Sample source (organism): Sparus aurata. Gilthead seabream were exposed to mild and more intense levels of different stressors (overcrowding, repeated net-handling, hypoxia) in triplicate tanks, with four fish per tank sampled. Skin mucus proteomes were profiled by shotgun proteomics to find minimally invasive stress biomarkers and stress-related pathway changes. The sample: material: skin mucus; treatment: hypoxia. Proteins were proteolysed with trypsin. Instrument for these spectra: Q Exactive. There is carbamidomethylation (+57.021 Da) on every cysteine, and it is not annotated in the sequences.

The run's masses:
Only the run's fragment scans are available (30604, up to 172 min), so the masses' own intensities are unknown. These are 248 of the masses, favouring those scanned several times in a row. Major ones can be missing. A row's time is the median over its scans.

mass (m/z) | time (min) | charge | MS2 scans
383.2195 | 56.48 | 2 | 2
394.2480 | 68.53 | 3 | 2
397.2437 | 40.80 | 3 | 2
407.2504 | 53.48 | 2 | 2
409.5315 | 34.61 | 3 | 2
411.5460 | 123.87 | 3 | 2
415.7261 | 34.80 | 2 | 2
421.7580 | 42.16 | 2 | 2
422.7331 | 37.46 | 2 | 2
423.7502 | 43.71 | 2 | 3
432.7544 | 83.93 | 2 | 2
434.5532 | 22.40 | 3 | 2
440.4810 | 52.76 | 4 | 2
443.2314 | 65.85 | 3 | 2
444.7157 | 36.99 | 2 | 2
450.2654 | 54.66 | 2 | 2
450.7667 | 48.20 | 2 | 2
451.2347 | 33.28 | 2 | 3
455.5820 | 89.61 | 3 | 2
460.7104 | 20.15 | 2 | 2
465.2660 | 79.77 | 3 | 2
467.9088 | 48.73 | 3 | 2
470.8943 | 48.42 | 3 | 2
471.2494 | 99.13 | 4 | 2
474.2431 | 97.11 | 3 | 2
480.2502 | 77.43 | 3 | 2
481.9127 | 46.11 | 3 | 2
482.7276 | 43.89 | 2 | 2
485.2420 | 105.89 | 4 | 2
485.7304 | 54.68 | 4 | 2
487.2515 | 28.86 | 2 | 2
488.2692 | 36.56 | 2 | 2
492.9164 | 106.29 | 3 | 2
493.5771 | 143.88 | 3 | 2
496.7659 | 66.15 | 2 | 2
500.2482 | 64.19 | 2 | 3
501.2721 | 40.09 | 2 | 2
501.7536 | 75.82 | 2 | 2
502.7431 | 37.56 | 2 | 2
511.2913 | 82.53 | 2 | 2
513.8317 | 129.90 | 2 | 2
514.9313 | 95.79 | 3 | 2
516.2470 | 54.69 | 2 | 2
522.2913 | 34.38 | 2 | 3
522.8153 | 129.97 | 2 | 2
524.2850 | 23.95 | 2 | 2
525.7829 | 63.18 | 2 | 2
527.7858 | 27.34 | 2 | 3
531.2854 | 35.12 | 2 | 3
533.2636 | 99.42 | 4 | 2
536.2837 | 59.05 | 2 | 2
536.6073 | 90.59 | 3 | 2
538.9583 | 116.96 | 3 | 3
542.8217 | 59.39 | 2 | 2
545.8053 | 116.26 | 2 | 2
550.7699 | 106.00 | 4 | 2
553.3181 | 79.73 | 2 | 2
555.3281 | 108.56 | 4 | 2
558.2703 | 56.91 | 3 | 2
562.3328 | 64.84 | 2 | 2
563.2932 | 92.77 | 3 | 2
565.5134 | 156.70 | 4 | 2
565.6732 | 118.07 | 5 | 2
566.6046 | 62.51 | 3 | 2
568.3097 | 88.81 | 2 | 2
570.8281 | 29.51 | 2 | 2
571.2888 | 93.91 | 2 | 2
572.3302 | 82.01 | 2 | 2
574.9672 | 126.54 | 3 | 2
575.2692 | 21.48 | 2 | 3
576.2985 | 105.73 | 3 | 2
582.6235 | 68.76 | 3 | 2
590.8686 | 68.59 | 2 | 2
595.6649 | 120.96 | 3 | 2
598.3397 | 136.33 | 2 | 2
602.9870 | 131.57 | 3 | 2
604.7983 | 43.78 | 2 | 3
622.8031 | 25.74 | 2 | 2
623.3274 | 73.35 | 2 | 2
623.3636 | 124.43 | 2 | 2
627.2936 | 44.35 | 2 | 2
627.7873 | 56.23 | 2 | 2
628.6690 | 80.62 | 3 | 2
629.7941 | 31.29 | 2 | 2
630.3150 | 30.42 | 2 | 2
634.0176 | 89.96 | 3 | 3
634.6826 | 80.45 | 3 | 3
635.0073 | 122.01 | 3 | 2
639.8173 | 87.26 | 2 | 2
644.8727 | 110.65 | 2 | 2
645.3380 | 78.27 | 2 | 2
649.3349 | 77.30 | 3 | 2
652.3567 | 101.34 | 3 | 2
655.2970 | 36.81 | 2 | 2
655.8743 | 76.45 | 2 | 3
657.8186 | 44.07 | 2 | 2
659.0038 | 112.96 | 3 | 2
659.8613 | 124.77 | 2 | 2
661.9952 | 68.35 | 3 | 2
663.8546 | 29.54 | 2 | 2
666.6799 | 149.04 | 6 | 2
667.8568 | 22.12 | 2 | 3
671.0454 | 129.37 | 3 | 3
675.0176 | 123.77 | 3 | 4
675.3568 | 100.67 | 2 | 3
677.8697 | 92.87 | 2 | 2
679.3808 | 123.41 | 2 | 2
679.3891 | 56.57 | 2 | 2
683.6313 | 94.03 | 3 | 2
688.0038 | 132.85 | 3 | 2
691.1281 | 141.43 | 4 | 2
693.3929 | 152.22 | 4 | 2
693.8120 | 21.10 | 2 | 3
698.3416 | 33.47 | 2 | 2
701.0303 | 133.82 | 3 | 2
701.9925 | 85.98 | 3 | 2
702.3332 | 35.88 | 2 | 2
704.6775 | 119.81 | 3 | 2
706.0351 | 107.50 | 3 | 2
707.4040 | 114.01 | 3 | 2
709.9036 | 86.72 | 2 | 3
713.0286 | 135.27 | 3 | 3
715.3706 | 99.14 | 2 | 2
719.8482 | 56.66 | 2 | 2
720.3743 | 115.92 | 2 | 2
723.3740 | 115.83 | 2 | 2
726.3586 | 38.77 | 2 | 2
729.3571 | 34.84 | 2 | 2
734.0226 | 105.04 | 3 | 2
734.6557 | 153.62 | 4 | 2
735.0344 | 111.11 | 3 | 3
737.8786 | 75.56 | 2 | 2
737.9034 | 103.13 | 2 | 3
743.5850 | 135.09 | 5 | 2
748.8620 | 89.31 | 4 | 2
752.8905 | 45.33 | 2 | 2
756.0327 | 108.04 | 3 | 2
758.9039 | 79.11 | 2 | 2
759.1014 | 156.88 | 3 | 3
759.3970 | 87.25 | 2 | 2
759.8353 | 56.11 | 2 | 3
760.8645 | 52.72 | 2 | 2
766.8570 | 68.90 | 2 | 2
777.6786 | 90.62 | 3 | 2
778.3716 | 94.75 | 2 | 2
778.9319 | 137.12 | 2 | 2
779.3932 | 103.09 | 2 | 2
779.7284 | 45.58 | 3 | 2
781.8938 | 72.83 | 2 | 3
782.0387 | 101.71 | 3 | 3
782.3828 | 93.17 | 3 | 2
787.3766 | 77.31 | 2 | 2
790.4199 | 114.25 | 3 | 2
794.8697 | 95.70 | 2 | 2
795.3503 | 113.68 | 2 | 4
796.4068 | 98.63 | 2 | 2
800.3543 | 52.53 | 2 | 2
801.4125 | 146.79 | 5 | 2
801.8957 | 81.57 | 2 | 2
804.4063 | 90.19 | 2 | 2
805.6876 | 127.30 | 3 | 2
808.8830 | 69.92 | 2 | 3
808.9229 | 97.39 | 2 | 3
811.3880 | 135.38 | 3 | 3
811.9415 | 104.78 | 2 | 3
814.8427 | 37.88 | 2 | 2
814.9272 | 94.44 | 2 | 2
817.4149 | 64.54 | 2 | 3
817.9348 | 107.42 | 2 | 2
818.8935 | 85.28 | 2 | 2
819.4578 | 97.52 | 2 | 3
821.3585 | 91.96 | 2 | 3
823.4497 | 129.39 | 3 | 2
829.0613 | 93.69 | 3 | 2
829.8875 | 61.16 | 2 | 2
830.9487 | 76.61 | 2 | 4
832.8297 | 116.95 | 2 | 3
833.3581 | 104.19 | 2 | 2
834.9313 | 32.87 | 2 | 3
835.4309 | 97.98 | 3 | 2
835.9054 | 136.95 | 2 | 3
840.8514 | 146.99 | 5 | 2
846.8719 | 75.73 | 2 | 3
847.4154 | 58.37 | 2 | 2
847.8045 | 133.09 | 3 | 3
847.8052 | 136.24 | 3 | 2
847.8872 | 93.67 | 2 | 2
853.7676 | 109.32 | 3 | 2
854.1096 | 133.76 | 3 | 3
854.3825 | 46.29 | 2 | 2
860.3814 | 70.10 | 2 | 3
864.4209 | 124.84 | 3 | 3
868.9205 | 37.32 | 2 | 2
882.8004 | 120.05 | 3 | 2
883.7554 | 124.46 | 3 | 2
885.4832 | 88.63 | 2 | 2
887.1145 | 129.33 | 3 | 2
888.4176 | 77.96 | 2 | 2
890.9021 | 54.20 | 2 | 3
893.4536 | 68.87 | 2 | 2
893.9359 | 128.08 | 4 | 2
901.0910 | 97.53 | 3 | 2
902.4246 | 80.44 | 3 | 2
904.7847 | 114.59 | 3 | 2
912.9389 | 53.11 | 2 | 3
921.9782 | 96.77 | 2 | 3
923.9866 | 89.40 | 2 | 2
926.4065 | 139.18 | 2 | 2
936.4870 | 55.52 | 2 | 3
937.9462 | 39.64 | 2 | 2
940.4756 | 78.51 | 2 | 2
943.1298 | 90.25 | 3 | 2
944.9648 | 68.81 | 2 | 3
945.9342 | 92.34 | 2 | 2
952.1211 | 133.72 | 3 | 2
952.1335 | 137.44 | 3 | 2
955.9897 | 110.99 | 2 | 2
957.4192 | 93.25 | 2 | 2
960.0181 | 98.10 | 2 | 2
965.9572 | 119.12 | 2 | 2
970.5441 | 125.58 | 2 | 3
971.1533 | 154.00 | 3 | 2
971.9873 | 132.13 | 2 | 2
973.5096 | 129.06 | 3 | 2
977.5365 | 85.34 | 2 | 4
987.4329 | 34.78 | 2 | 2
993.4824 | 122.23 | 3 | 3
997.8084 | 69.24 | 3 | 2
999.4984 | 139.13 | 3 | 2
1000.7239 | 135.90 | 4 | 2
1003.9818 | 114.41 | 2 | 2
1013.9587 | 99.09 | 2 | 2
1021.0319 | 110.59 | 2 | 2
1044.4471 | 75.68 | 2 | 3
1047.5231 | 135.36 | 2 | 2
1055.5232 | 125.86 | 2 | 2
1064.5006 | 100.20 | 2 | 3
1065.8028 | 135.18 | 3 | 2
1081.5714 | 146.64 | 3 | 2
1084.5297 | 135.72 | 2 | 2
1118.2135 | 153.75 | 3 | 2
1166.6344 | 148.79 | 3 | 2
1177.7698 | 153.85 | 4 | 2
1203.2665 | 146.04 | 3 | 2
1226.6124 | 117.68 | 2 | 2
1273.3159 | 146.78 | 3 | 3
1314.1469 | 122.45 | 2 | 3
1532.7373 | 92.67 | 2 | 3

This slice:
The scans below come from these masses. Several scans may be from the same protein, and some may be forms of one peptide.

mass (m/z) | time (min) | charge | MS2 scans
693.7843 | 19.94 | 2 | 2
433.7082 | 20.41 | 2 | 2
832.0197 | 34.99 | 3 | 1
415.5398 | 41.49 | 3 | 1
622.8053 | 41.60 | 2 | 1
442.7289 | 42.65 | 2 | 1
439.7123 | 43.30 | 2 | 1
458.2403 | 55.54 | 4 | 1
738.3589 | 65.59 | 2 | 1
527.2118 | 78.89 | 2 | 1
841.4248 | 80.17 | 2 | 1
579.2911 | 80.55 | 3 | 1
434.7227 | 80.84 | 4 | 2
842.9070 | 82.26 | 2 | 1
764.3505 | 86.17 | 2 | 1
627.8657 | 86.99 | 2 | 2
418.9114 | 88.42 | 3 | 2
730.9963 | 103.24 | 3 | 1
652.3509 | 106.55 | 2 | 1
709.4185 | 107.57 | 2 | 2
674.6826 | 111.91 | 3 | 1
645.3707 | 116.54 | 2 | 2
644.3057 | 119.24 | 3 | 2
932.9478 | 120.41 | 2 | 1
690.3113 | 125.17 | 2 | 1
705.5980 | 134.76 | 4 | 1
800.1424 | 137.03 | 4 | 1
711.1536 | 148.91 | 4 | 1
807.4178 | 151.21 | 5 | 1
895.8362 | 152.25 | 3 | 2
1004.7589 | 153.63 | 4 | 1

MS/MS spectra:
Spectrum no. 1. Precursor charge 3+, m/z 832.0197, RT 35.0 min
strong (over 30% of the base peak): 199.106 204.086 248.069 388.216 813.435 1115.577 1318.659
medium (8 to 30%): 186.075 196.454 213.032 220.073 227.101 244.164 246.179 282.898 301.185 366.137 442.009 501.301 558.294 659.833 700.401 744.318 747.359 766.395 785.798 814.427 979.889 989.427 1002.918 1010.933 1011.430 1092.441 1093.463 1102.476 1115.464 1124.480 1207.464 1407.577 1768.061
Plausible peptides:
* SCPESGGASPRSLDDDDDDRDVK picked at isotope +1 0.90
Labelled peaks:
248.069 → b_2
1407.577 → y_12
246.179 → y_2
1092.441 → y_9
1207.464 → y_10
220.073 → a_2
747.359 → y_6

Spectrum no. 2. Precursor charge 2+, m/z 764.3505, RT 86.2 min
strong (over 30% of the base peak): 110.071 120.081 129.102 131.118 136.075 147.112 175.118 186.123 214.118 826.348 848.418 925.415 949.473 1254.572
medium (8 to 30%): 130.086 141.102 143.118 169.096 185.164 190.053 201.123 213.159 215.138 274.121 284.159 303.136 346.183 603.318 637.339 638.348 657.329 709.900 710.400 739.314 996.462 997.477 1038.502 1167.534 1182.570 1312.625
Plausible peptides:
* LCSELVSCFQER 0.99
Labelled peaks:
826.348 → y_6
925.415 → y_7
120.081 → F immonium
1254.572 → y_10
175.118 → y_1
274.121 → b_2
1038.502 → y_8
1167.534 → y_9
739.314 → y_5

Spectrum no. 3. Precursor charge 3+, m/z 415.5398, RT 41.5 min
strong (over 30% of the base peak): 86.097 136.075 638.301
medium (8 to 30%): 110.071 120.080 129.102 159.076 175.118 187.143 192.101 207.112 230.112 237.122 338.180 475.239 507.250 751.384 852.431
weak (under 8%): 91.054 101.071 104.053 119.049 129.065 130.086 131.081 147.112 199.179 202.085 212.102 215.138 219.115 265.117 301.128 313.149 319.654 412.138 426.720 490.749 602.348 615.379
Plausible peptides:
* YTGATIYHYR 0.99
Labelled peaks:
136.075 → Y immonium
86.097 → L/I immonium
638.301 → y_4
475.239 → y_3
237.122 → a_2
175.118 → y_1
751.384 → y_5
338.180 → y_2
187.143 → int. TI-CO
159.076 → int. TG
230.112 → int. TGA
852.431 → y_6
110.071 → H immonium
101.071 → int. GA-CO
212.102 → int. TGA-H2O
426.720 → y_6^2
129.065 → int. GA
301.128 → int. YH
319.654 → y_4^2
265.117 → b_2
215.138 → int. TI
490.749 → y_8^2
131.081 → int. TG-CO

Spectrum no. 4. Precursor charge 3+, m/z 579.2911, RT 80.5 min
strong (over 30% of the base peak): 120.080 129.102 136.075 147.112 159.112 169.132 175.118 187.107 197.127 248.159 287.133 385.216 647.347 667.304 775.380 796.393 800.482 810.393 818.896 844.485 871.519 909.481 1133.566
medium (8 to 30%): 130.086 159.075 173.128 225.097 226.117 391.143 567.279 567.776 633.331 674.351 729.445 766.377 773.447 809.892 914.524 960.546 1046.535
Plausible peptides:
* VSSDTLSHIYTFHTK 0.99
Labelled peaks:
120.080 → F immonium
129.102 → y_1-H2O
159.112 → a_2
818.896 → y_14^2
796.393 → y_6
187.107 → b_2
147.112 → y_1
248.159 → y_2
1133.566 → y_9
775.380 → y_13^2
136.075 → Y immonium
909.481 → y_7
385.216 → y_3
810.393 → y_14-H2O^2 isotope
130.086 → y_1-NH3
1046.535 → y_8
766.377 → y_13-H2O^2
633.331 → y_5
391.143 → int. SSDT
674.351 → y_11^2
809.892 → y_14-H2O^2
225.097 → int. SH

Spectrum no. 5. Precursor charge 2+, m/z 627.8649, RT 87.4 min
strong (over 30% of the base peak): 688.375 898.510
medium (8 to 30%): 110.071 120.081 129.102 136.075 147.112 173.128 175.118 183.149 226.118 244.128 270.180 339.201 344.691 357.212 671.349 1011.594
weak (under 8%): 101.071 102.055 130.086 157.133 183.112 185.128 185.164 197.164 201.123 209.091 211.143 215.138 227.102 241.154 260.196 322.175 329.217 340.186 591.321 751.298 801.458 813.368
Plausible peptides:
* DKLPIPPAFTR 0.99
Labelled peaks:
898.510 → y_8
688.375 → y_6
339.201 → b_3-H2O
357.212 → b_3
244.128 → b_2
226.118 → b_2-H2O
344.691 → y_6^2
120.081 → F immonium
183.149 → int. LP-CO
1011.594 → y_9
175.118 → y_1
671.349 → y_6-NH3
211.143 → int. LP
329.217 → a_3
801.458 → y_7
340.186 → b_3-NH3
591.321 → y_5
227.102 → b_2-NH3

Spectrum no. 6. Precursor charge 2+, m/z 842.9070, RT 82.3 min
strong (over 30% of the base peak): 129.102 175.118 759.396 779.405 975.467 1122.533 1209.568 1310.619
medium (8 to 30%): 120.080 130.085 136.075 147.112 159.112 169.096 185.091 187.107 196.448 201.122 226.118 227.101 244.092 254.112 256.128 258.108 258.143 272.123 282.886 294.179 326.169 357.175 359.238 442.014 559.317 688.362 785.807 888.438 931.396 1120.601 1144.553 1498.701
Plausible peptides:
* VSSTTSFSEAEAEALR 0.99
Labelled peaks:
975.467 → y_9
1209.568 → y_11
1122.533 → y_10
1310.619 → y_12
759.396 → y_7
175.118 → y_1
888.438 → y_8
120.080 → F immonium
559.317 → y_5
256.128 → b_3-H2O
357.175 → b_4-H2O
688.362 → y_6
187.107 → b_2
169.096 → b_2-H2O
159.112 → a_2
1498.701 → y_14
272.123 → int. AEA
359.238 → y_3
254.112 → int. AEA-H2O

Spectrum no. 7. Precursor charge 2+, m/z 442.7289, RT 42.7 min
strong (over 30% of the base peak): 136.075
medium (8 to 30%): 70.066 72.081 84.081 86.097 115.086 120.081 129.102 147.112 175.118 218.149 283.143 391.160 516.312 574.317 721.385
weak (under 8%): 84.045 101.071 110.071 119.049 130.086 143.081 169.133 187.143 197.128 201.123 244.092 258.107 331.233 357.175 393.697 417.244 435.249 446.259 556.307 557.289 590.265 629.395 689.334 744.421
Plausible peptides:
* YFQDIAK 0.99
Labelled peaks:
136.075 → Y immonium
120.081 → F immonium
283.143 → a_2
86.097 → L/I immonium
147.112 → y_1
129.102 → y_1-H2O
721.385 → y_6
574.317 → y_5
218.149 → y_2
84.081 → K-NH3 immonium
391.160 → int. FQD
557.289 → y_5-NH3
244.092 → int. QD
130.086 → y_1-NH3
101.071 → Q immonium
446.259 → y_4
331.233 → y_3
84.045 → Q-NH3 immonium
201.123 → y_2-NH3
357.175 → int. QDI
556.307 → y_5-H2O

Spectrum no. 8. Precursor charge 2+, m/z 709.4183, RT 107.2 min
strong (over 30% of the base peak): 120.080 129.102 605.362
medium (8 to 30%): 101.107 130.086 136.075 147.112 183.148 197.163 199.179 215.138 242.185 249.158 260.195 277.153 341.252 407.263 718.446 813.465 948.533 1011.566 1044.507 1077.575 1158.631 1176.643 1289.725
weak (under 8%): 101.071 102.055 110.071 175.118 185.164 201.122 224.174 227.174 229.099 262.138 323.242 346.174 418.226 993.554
Plausible peptides:
* KLVETELPTFLK 0.99
Labelled peaks:
129.102 → y_1-H2O
605.362 → y_5
120.080 → F immonium
1176.643 → y_10
147.112 → y_1
1077.575 → y_9
948.533 → y_8
130.086 → y_1-NH3
813.465 → b_7
260.195 → y_2
242.185 → b_2
1289.725 → y_11
101.107 → a_1
718.446 → y_6
1158.631 → b_10
407.263 → y_3
1011.566 → b_9
341.252 → b_3
224.174 → b_2-H2O
323.242 → b_3-H2O
346.174 → int. PTF
102.055 → E immonium
993.554 → b_9-H2O

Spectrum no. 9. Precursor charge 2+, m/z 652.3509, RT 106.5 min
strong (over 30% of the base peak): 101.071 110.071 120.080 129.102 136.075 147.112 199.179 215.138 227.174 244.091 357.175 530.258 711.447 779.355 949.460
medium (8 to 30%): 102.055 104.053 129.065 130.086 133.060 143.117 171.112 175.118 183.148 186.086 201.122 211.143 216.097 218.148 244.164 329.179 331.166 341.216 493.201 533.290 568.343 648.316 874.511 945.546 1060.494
Plausible peptides:
* LLQGLMDSVEAK 0.99
Labelled peaks:
129.102 → y_1-H2O
199.179 → a_2
101.071 → Q immonium
949.460 → y_9
147.112 → y_1
227.174 → b_2
530.258 → y_10-H2O^2
779.355 → y_7
102.055 → E immonium
104.053 → M immonium
130.086 → y_1-NH3
648.316 → y_6
218.148 → y_2
1060.494 → y_10-NH3
533.290 → y_5
201.122 → y_2-NH3
329.179 → y_3-H2O

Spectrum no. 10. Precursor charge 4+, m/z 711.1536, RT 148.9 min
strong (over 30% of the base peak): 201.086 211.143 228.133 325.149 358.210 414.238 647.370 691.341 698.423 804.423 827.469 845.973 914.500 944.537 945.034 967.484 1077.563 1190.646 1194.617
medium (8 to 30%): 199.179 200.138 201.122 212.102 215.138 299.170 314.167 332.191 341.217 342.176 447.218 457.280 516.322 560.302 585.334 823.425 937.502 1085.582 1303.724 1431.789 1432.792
Plausible peptides:
* AEIANLQTIPLFVQLLYSPVDNVKR 0.90
Labelled peaks:
1077.563 → y_9
827.469 → y_7
914.500 → y_8
201.086 → b_2
1190.646 → y_10
945.034 → y_16^2 isotope
358.210 → int. PLF
944.537 → y_16^2
414.238 → y_7^2
698.423 → int. PLFVQL
823.425 → b_8-H2O
585.334 → int. PLFVQ
516.322 → y_4
314.167 → b_3
457.280 → int. PLFV
341.217 → int. VQL
447.218 → int. YSPV
1303.724 → y_11
937.502 → b_9-NH3
299.170 → int. IAN
1432.792 → y_12 isotope
1431.789 → y_12

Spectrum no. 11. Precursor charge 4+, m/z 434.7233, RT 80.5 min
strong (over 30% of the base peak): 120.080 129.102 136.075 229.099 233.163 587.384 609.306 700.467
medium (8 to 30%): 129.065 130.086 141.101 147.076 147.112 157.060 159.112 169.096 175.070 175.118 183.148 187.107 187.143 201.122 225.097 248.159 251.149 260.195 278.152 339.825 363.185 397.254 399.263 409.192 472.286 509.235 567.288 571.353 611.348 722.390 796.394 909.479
The same neutral mass as scan 4, in a different charge state and at about the same time. Recurring here: scan 4's b_2, y_1, y_2, y_6 and y_7.
Plausible peptides:
* VSSDTLSHIYTFHTK 0.90
Labelled peaks:
120.080 → F immonium
129.102 → y_1-H2O
136.075 → Y immonium
147.112 → y_1
169.096 → b_2-H2O
130.086 → y_1-NH3
796.394 → y_6
159.112 → a_2
248.159 → y_2
909.479 → y_7
567.288 → y_9^2
187.107 → b_2

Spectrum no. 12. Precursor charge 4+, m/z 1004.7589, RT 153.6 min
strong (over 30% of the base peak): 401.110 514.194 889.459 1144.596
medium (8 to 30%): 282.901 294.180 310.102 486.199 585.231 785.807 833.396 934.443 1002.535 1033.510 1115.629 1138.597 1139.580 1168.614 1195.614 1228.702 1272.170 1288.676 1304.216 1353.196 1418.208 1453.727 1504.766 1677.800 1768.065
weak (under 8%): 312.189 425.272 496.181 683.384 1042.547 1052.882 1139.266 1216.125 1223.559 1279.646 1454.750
Plausible peptides:
* (pyro)-QCELAPTLLTAMEGKPQPQQDSLMHLLIPTLYHMK 0.90
Labelled peaks:
401.110 → b_3
514.194 → b_4
1144.596 → y_30^3
889.459 → y_7
1195.614 → y_20^2
1115.629 → y_9
585.231 → b_5
1002.535 → y_8
486.199 → a_4
1228.702 → y_10
294.180 → int. PTL-H2O
1418.208 → y_24^2
1453.727 → y_25^2
683.384 → y_11^2
1279.646 → y_22-NH3^2
496.181 → b_4-H2O
312.189 → int. PTL
425.272 → int. PTLL

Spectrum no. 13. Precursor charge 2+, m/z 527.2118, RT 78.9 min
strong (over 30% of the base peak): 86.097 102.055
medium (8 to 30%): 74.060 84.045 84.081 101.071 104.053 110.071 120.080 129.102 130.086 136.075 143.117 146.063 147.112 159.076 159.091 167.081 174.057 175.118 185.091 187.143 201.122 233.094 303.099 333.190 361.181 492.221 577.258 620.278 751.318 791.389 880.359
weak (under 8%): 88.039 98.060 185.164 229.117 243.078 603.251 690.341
Plausible peptides:
* (ac)-MEMQMGER 0.99
Labelled peaks:
102.055 → E immonium
104.053 → M immonium
175.118 → y_1
146.063 → a_1
84.045 → E-H2O immonium
174.057 → b_1
492.221 → y_4
101.071 → Q immonium
620.278 → y_5
361.181 → y_3
751.318 → y_6
303.099 → b_2
880.359 → y_7
603.251 → y_5-NH3

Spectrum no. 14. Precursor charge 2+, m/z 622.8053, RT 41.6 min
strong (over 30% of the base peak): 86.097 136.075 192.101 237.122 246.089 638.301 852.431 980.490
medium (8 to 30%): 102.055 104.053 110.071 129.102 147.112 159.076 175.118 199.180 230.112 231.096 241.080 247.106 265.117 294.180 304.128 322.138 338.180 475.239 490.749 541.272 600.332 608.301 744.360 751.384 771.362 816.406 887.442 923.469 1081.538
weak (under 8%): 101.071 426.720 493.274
The same neutral mass as scan 3, in a different charge state and at about the same time. The peaks in common include that scan's y_1, y_2, y_3, y_4, y_5, y_6, y_6^2 and y_8^2.
Plausible peptides:
* YTGATIYHYR 0.99
Labelled peaks:
136.075 → Y immonium
980.490 → y_8
237.122 → a_2
638.301 → y_4
852.431 → y_6
86.097 → L/I immonium
110.071 → H immonium
304.128 → b_3-H2O
751.384 → y_5
475.239 → y_3
175.118 → y_1
265.117 → b_2
1081.538 → y_9
338.180 → y_2
247.106 → b_2-H2O
230.112 → int. TGA
541.272 → y_9^2
159.076 → int. TG
322.138 → b_3
490.749 → y_8^2
923.469 → y_7
426.720 → y_6^2

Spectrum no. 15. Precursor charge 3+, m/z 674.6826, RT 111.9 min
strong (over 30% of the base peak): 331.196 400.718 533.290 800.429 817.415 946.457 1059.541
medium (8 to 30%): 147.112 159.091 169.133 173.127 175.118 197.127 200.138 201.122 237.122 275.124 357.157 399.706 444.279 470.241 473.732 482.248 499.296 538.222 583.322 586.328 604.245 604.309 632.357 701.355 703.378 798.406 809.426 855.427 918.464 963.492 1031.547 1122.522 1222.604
Plausible peptides:
* RPVTFTDEIYPVCLPSK 0.99
Labelled peaks:
946.457 → b_8
800.429 → y_7
1059.541 → b_9
817.415 → b_7
400.718 → y_7^2
331.196 → y_3
357.157 → int. PVC
963.492 → y_8
147.112 → y_1
169.133 → int. PV-CO
197.127 → int. PV
604.309 → y_5
1031.547 → a_9
470.241 → int. PVCL
703.378 → y_6
701.355 → b_12-NH3^2
173.127 → int. VT-CO
201.122 → int. VT
1222.604 → b_10
918.464 → a_8
482.248 → y_8^2
444.279 → y_4
473.732 → b_8^2

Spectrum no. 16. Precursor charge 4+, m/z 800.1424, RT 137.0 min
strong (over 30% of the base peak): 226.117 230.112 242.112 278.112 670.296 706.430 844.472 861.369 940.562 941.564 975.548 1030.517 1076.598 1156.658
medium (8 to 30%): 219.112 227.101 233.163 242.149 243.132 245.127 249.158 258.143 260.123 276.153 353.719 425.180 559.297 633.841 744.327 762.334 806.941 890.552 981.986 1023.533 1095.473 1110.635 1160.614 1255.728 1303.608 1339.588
Plausible peptides:
* YNATTHFNQLSVIEGETMSTQQIDVIEK picked at isotope +1 0.55
Labelled peaks:
278.112 → b_2
670.296 → b_6-H2O
844.472 → y_7
258.143 → y_2-H2O
1160.614 → y_10
276.153 → y_2

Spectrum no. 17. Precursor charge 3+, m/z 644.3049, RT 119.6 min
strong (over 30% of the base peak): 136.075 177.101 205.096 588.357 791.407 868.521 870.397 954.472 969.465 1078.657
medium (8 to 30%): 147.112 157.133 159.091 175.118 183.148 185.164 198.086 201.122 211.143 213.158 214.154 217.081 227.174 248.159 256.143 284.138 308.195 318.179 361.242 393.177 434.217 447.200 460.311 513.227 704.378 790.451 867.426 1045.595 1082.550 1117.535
Plausible peptides:
* GSASEVPWYYSDEVLTK 0.99
Labelled peaks:
136.075 → Y immonium
791.407 → y_7
954.472 → y_8
1117.535 → y_9
159.091 → W immonium
147.112 → y_1
704.378 → y_6
361.242 → y_3
248.159 → y_2
198.086 → b_3-H2O
460.311 → y_4
447.200 → int. PWY
513.227 → b_6-H2O

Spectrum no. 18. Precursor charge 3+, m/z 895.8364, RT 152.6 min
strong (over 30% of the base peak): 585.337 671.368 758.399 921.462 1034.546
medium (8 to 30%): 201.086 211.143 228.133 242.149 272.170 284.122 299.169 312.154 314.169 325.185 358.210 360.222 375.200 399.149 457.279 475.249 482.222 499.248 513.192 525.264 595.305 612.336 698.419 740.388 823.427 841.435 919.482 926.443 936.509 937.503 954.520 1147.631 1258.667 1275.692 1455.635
Relative to scan 10, the neutral mass is about 156.10 Da lighter. The peaks in common include that scan's b_2 and b_3. Shifted by that mass: scan 10's y_4 to 360.222 (y_3 here), y_7 to 671.368 (y_6 here), y_8 to 758.399 (y_7 here), y_9 to 921.462 (y_8 here), y_10 to 1034.546 (y_9 here).
Plausible peptides:
* AEIANLQTIPLFVQLLYSPVDNVK 0.99
Labelled peaks:
921.462 → y_8
758.399 → y_7
671.368 → y_6
1034.546 → y_9
585.337 → int. PLFVQ
358.210 → int. PLF
1147.631 → y_10
211.143 → int. IP
954.520 → b_9
228.133 → int. NL
698.419 → int. PLFVQL
475.249 → y_4
201.086 → b_2
936.509 → b_9-H2O
314.169 → b_3
457.279 → int. PLFV
612.336 → b_6
360.222 → y_3
525.264 → int. PVDNV
841.435 → b_8
482.222 → b_5-NH3
1275.692 → y_11
823.427 → b_8-H2O
595.305 → b_6-NH3
740.388 → b_7
312.154 → int. PVD
299.169 → int. IAN
375.200 → int. FVQ
242.149 → int. LQ
1258.667 → y_11-NH3
499.248 → b_5

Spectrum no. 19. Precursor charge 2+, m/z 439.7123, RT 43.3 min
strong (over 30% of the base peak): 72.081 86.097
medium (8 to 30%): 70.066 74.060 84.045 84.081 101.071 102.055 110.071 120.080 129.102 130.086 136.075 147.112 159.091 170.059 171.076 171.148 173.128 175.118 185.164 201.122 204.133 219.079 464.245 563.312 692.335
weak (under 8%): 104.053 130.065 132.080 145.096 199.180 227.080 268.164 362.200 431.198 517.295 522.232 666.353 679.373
Plausible peptides:
* WGICSAGK 0.99
Labelled peaks:
86.097 → L/I immonium
84.081 → K-NH3 immonium
129.102 → y_1-H2O
159.091 → W immonium
147.112 → y_1
130.086 → y_1-NH3
692.335 → y_7
204.133 → y_2
522.232 → y_5
362.200 → y_4
431.198 → parent-NH3^2

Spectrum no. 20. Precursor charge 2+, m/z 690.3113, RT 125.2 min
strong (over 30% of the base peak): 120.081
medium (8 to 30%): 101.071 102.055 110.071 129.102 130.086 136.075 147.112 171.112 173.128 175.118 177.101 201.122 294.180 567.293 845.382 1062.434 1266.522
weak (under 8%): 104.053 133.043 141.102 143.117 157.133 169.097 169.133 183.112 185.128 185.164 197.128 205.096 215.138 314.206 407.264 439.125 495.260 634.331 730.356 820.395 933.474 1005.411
Plausible peptides:
* LGFGCDYCLFK 0.99
Labelled peaks:
120.081 → F immonium
147.112 → y_1
136.075 → Y immonium
129.102 → y_1-H2O
1062.434 → y_8
177.101 → int. GF-CO
130.086 → y_1-NH3
171.112 → b_2
294.180 → y_2
845.382 → y_6
567.293 → y_4
1266.522 → y_10
133.043 → C(cam) immonium
730.356 → y_5
143.117 → a_2
1005.411 → y_7
205.096 → int. GF
407.264 → y_3
439.125 → int. CDY

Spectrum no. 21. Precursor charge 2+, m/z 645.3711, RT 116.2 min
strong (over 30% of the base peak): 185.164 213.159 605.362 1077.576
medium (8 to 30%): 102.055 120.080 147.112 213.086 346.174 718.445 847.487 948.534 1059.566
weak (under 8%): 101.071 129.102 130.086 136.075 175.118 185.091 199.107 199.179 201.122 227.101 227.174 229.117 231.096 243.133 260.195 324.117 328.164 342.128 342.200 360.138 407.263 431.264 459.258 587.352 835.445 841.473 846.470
Against scan 8, the neutral mass is about 128.09 Da lighter. Shared peaks include that scan's y_1, y_2, y_3, y_5, y_6, y_8 and y_9. Moved by the same mass: that scan's b_3 to 213.159 (b_2 here).
Plausible peptides:
* LVETELPTFLK 0.99
Labelled peaks:
185.164 → a_2
605.362 → y_5
213.159 → b_2
1077.576 → y_9
948.534 → y_8
718.445 → y_6
147.112 → y_1
102.055 → E immonium
120.080 → F immonium
847.487 → y_7
1059.566 → y_9-H2O
346.174 → int. PTF
213.086 → int. ET-H2O
129.102 → y_1-H2O
342.128 → int. ETE-H2O
459.258 → int. LPTF
130.086 → y_1-NH3
407.263 → y_3
229.117 → int. VE
231.096 → int. ET
260.195 → y_2
328.164 → int. PTF-H2O
201.122 → int. VE-CO
360.138 → int. ETE
342.200 → b_3
243.133 → int. EL
587.352 → y_5-H2O
199.107 → int. PT

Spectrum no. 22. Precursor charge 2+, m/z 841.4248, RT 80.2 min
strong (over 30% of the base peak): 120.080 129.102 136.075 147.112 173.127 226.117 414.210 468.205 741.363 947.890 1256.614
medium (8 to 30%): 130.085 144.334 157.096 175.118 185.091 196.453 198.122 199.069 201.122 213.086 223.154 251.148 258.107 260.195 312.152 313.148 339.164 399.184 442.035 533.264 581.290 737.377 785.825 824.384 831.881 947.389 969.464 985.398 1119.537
Plausible peptides:
* TVPQSSITMGQLYEK 0.90
Labelled peaks:
129.102 → y_1-H2O
173.127 → a_2
741.363 → y_13^2
1256.614 → y_11
147.112 → y_1
136.075 → Y immonium
969.464 → y_8
201.122 → b_2
130.085 → y_1-NH3
313.148 → int. PQS
737.377 → y_6
533.264 → y_9-NH3^2

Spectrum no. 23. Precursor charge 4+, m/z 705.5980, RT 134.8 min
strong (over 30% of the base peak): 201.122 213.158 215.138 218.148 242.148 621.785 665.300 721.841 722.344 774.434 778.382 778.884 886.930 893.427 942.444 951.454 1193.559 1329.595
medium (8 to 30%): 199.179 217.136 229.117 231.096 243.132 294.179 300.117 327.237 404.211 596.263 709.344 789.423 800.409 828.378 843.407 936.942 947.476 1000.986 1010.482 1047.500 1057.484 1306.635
Plausible peptides:
* ALGITSEQFSTELLSANTQHEMHFK 0.90
Labelled peaks:
665.300 → y_11^2
722.344 → y_12^2 isotope
721.841 → y_12^2
242.148 → b_3
778.884 → y_13^2 isotope
778.382 → y_13^2
1329.595 → y_11
621.785 → y_10^2
893.427 → y_15^2
936.942 → y_16^2
294.179 → y_2
800.409 → b_8
828.378 → y_6
947.476 → b_9
1010.482 → y_17^2
1057.484 → y_8

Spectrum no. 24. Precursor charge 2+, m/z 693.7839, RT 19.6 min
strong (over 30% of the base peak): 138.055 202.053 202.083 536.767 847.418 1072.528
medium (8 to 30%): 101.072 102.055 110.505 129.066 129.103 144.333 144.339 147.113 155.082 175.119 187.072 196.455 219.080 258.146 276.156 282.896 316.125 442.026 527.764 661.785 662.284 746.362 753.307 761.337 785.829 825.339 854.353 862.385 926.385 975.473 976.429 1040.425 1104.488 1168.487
Plausible peptides:
* AM(ox)QNTSDM(ox)ETAR 0.90
Labelled peaks:
1040.425 → y_9
219.080 → b_2
926.385 → y_8
825.339 → y_7
1104.488 → y_10-CH4SO
155.082 → b_2-CH4SO
976.429 → y_9-CH4SO
101.072 → Q immonium
1168.487 → y_10
662.284 → parent-CH4SO^2 isotope
862.385 → y_8-CH4SO
175.119 → y_1
102.055 → E immonium
761.337 → y_7-CH4SO
661.785 → parent-CH4SO^2
Apparently also in the isolation window: NSNPQTNENLEK [z=2] - y_1 147.113, b_2 202.083, y_2 276.156, b_3 316.125, y_6 746.362, y_7 847.418, y_8 975.473, y_9 1072.528

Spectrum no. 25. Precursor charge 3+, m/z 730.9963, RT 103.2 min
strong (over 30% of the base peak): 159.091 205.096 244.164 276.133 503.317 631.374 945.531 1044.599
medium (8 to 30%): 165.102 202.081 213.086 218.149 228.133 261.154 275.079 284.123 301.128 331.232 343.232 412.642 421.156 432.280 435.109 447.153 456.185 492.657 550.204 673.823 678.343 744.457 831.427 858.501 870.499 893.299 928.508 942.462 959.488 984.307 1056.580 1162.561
Plausible peptides:
* FQNCCNCYVSNLQATLAK 0.99
Labelled peaks:
945.531 → y_9
276.133 → b_2
1044.599 → y_10
503.317 → y_5
631.374 → y_6
858.501 → y_8
744.457 → y_7
432.280 → y_4
984.307 → b_7
218.149 → y_2
550.204 → b_4
275.079 → int. NC
228.133 → int. NL
928.508 → y_9-NH3
435.109 → int. NCC
202.081 → int. SN
331.232 → y_3

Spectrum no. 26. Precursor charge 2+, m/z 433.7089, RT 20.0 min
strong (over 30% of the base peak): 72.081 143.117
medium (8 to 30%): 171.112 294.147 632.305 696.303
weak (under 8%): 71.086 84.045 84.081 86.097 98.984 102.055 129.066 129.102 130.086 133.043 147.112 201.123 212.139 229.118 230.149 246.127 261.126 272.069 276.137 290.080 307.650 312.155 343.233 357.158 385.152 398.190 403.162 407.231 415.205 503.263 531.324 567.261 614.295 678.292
Plausible peptides:
* AVECIM(ox)K 0.99
Labelled peaks:
143.117 → a_2
72.081 → V immonium
171.112 → b_2
696.303 → y_5
632.305 → y_5-CH4SO
294.147 → y_2
147.112 → y_1
567.261 → y_4
86.097 → L/I immonium
129.102 → y_1-H2O
290.080 → int. EC
503.263 → y_4-CH4SO
385.152 → int. ECI-H2O
407.231 → y_3
678.292 → y_5-H2O
230.149 → y_2-CH4SO
272.069 → int. EC-H2O
102.055 → E immonium
84.081 → K-NH3 immonium
201.123 → int. VE-CO
130.086 → y_1-NH3
403.162 → int. ECI
343.233 → y_3-CH4SO
229.118 → int. VE
84.045 → E-H2O immonium
276.137 → y_2-H2O
398.190 → y_6^2
261.126 → int. IM(ox)
133.043 → C(cam) immonium

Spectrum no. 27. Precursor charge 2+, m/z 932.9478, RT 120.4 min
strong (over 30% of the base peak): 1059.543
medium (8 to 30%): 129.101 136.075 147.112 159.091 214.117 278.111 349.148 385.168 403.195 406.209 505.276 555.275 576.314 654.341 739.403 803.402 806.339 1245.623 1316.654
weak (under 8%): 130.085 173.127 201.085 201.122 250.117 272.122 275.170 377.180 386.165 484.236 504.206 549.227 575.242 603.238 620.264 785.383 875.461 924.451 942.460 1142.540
Plausible peptides:
* GDVNYAWPSAEVAVMGAK 0.99
Labelled peaks:
1059.543 → y_11
1245.623 → y_12
136.075 → Y immonium
1316.654 → y_13
555.275 → int. PSAEVA
576.314 → y_6
278.111 → int. NY
159.091 → W immonium
129.101 → y_1-H2O
147.112 → y_1
406.209 → y_4
349.148 → int. NYA
806.339 → b_7
505.276 → y_5
214.117 → int. VN
385.168 → int. PSAE
484.236 → int. PSAEV
377.180 → int. VNY
549.227 → b_5
603.238 → b_6-NH3
201.122 → y_2-NH3
275.170 → y_3
272.122 → b_3
250.117 → int. NY-CO
620.264 → b_6
130.085 → y_1-NH3
875.461 → y_9
386.165 → b_4
201.085 → int. AE

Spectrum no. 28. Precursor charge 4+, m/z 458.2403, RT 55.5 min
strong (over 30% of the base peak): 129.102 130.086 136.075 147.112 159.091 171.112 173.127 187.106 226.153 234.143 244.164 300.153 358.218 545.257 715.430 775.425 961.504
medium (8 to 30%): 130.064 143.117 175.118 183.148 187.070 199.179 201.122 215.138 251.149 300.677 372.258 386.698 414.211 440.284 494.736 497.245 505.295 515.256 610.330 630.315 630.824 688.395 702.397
Plausible peptides:
* YIHTLLTSEHQSSVSK 0.90
Labelled peaks:
129.102 → y_1-H2O
136.075 → Y immonium
147.112 → y_1
130.086 → y_1-NH3
545.257 → y_10^2
234.143 → y_2
494.736 → y_9^2
386.698 → y_7^2
515.256 → b_4
610.330 → b_5-H2O
497.245 → b_4-H2O
414.211 → b_3

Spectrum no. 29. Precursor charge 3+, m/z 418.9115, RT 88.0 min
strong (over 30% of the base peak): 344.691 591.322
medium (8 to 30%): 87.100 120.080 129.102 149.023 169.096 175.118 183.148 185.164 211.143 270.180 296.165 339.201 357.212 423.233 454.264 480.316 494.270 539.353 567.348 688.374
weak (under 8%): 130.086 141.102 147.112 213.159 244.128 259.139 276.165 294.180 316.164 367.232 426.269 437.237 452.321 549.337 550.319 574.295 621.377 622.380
The same neutral mass as scan 5, in a different charge state. Recurring here: scan 5's b_2, b_3, y_1, y_5, y_6 and y_6^2.
Plausible peptides:
* DKLPIPPAFTR 0.99
Labelled peaks:
591.322 → y_5
344.691 → y_6^2
296.165 → y_5^2
567.348 → b_5
688.374 → y_6
454.264 → b_4
120.080 → F immonium
357.212 → b_3
494.270 → y_4
339.201 → b_3-H2O
175.118 → y_1
183.148 → int. LP-CO
423.233 → y_3
169.096 → int. PA
211.143 → int. LP
539.353 → a_5
244.128 → b_2
437.237 → b_4-NH3
141.102 → int. PA-CO
549.337 → b_5-H2O
550.319 → b_5-NH3
574.295 → y_5-NH3
316.164 → int. PAF
276.165 → y_2
259.139 → y_2-NH3
452.321 → int. KLPI
426.269 → a_4

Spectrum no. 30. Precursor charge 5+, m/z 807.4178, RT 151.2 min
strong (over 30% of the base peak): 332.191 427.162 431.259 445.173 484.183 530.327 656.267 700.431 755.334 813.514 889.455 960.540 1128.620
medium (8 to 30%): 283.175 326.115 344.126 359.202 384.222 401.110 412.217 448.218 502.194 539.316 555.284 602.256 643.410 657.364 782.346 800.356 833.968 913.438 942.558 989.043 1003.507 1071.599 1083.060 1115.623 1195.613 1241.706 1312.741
Against scan 12, the neutral mass is about 17.05 Da heavier. Shared peaks include scan 12's y_7, y_9 and y_20^2.
Plausible peptides:
* QCELAPTLLTAMEGKPQPQQDSLMHLLIPTLYHMK 0.60
Labelled peaks:
889.455 → y_7
602.256 → b_5
913.438 → b_8
782.346 → b_7-H2O
1195.613 → y_20^2
1115.623 → y_9
800.356 → b_7
1083.060 → y_18^2
401.110 → b_3-NH3

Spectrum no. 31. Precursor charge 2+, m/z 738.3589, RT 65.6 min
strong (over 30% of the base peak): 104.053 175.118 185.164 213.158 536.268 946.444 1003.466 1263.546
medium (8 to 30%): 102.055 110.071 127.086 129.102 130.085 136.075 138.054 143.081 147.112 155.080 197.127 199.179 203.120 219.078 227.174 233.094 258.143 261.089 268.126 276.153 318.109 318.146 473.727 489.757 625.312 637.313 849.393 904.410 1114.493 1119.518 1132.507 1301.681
Plausible peptides:
* IVMEGPPDTPYEK 0.99
Labelled peaks:
185.164 → a_2
213.158 → b_2
1003.466 → y_9
946.444 → y_8
536.268 → y_4
1263.546 → y_11
104.053 → M immonium
849.393 → y_7
129.102 → y_1-H2O
261.089 → int. ME
637.313 → y_5
147.112 → y_1
1132.507 → y_10
318.109 → int. MEG
473.727 → y_8^2
136.075 → Y immonium
127.086 → int. GP-CO
155.080 → int. GP
233.094 → int. ME-CO
130.085 → y_1-NH3
258.143 → y_2-H2O
1114.493 → y_10-H2O
102.055 → E immonium
276.153 → y_2

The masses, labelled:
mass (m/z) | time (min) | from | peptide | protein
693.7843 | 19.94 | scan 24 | AM(ox)QNTSDM(ox)ETAR | JUP
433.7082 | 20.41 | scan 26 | AVECIM(ox)K | Protein S100 (D0VB94)
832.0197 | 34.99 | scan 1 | SCPESGGASPRSLDDDDDDRDVK picked at isotope +1 | ECPAS
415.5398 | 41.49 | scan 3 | YTGATIYHYR | B30.2/SPRY domain-containing protein (A0A671Y2X0)
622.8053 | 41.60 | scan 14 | YTGATIYHYR | B30.2/SPRY domain-containing protein (A0A671Y2X0)
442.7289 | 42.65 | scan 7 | YFQDIAK | B30.2/SPRY domain-containing protein (A0A671Y2X0)
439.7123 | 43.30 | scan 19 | WGICSAGK | Trans-1,2-dihydrobenzene-1,2-diol dehydrogenase (A0A671VNL1)
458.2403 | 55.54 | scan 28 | YIHTLLTSEHQSSVSK | ECPAS
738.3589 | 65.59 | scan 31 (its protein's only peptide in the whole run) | IVMEGPPDTPYEK | UBC core domain-containing protein (A0A671TNC2) (rests on one peptide)
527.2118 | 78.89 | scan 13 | (ac)-MEMQMGER | JUP
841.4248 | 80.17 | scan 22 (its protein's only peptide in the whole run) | TVPQSSITMGQLYEK | GABARAPL2 (rests on one peptide)
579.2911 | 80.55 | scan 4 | VSSDTLSHIYTFHTK | B30.2/SPRY domain-containing protein (A0A671Y2X0)
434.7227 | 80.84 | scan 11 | VSSDTLSHIYTFHTK | B30.2/SPRY domain-containing protein (A0A671Y2X0)
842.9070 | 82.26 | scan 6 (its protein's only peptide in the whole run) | VSSTTSFSEAEAEALR | TRMT5 (rests on one peptide)
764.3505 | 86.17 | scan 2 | LCSELVSCFQER | PACSIN3
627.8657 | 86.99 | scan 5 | DKLPIPPAFTR | B30.2/SPRY domain-containing protein (A0A671Y2X0)
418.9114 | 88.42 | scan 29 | DKLPIPPAFTR | B30.2/SPRY domain-containing protein (A0A671Y2X0)
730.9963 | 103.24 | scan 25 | FQNCCNCYVSNLQATLAK | B30.2/SPRY domain-containing protein (A0A671Y2X0)
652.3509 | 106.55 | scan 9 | LLQGLMDSVEAK | ECPAS
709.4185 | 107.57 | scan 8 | KLVETELPTFLK | Protein S100 (D0VB94)
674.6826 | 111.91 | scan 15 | RPVTFTDEIYPVCLPSK | Prothrombin (A0A671UFW5)
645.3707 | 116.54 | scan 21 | LVETELPTFLK | Protein S100 (D0VB94)
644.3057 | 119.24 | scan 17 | GSASEVPWYYSDEVLTK | B30.2/SPRY domain-containing protein (A0A671Y2X0)
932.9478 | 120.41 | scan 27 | GDVNYAWPSAEVAVMGAK | PCCB
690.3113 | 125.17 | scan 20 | LGFGCDYCLFK | eif4e1c
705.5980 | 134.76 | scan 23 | ALGITSEQFSTELLSANTQHEMHFK | GALK2
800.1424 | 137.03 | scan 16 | YNATTHFNQLSVIEGETMSTQQIDVIEK picked at isotope +1 (uncertain) | B30.2/SPRY domain-containing protein (A0A671Y2X0), if the peptide is right
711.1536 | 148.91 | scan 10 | AEIANLQTIPLFVQLLYSPVDNVKR | JUP
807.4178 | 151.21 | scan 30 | QCELAPTLLTAMEGKPQPQQDSLMHLLIPTLYHMK (uncertain) | ECPAS, if the peptide is right
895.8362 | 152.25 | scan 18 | AEIANLQTIPLFVQLLYSPVDNVK | JUP
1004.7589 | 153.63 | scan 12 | (pyro)-QCELAPTLLTAMEGKPQPQQDSLMHLLIPTLYHMK | ECPAS

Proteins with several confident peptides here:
- Scans 1, 9, 12 and 28: 4 peptides of Ecm29 proteasome adaptor and scaffold (ECPAS, A0A671YKB3). These scans cover residues 109-143, 624-639, 877-888 and 1663-1685 of its 1847 residues. Scan 30 may belong here too.
- Scans 3, 4, 5, 7, 11, 14, 17, 25 and 29: 6 peptides of B30.2/SPRY domain-containing protein (LOC115570627, A0A671Y2X0). These scans cover residues 310-327, 431-447, 454-460, 477-486, 631-641 and 658-672 of its 702 residues. Scan 16 may belong here too.
- Scans 8, 21 and 26: 3 peptides of Protein S100 (D0VB94). These scans cover residues 35-46 and 53-59 of its 98 residues.
- Scans 10, 13, 18 and 24: 4 peptides of Junction plakoglobin a (JUP, A0A671TTF4). These scans cover residues 1-8, 179-190 and 564-588 of its 724 residues.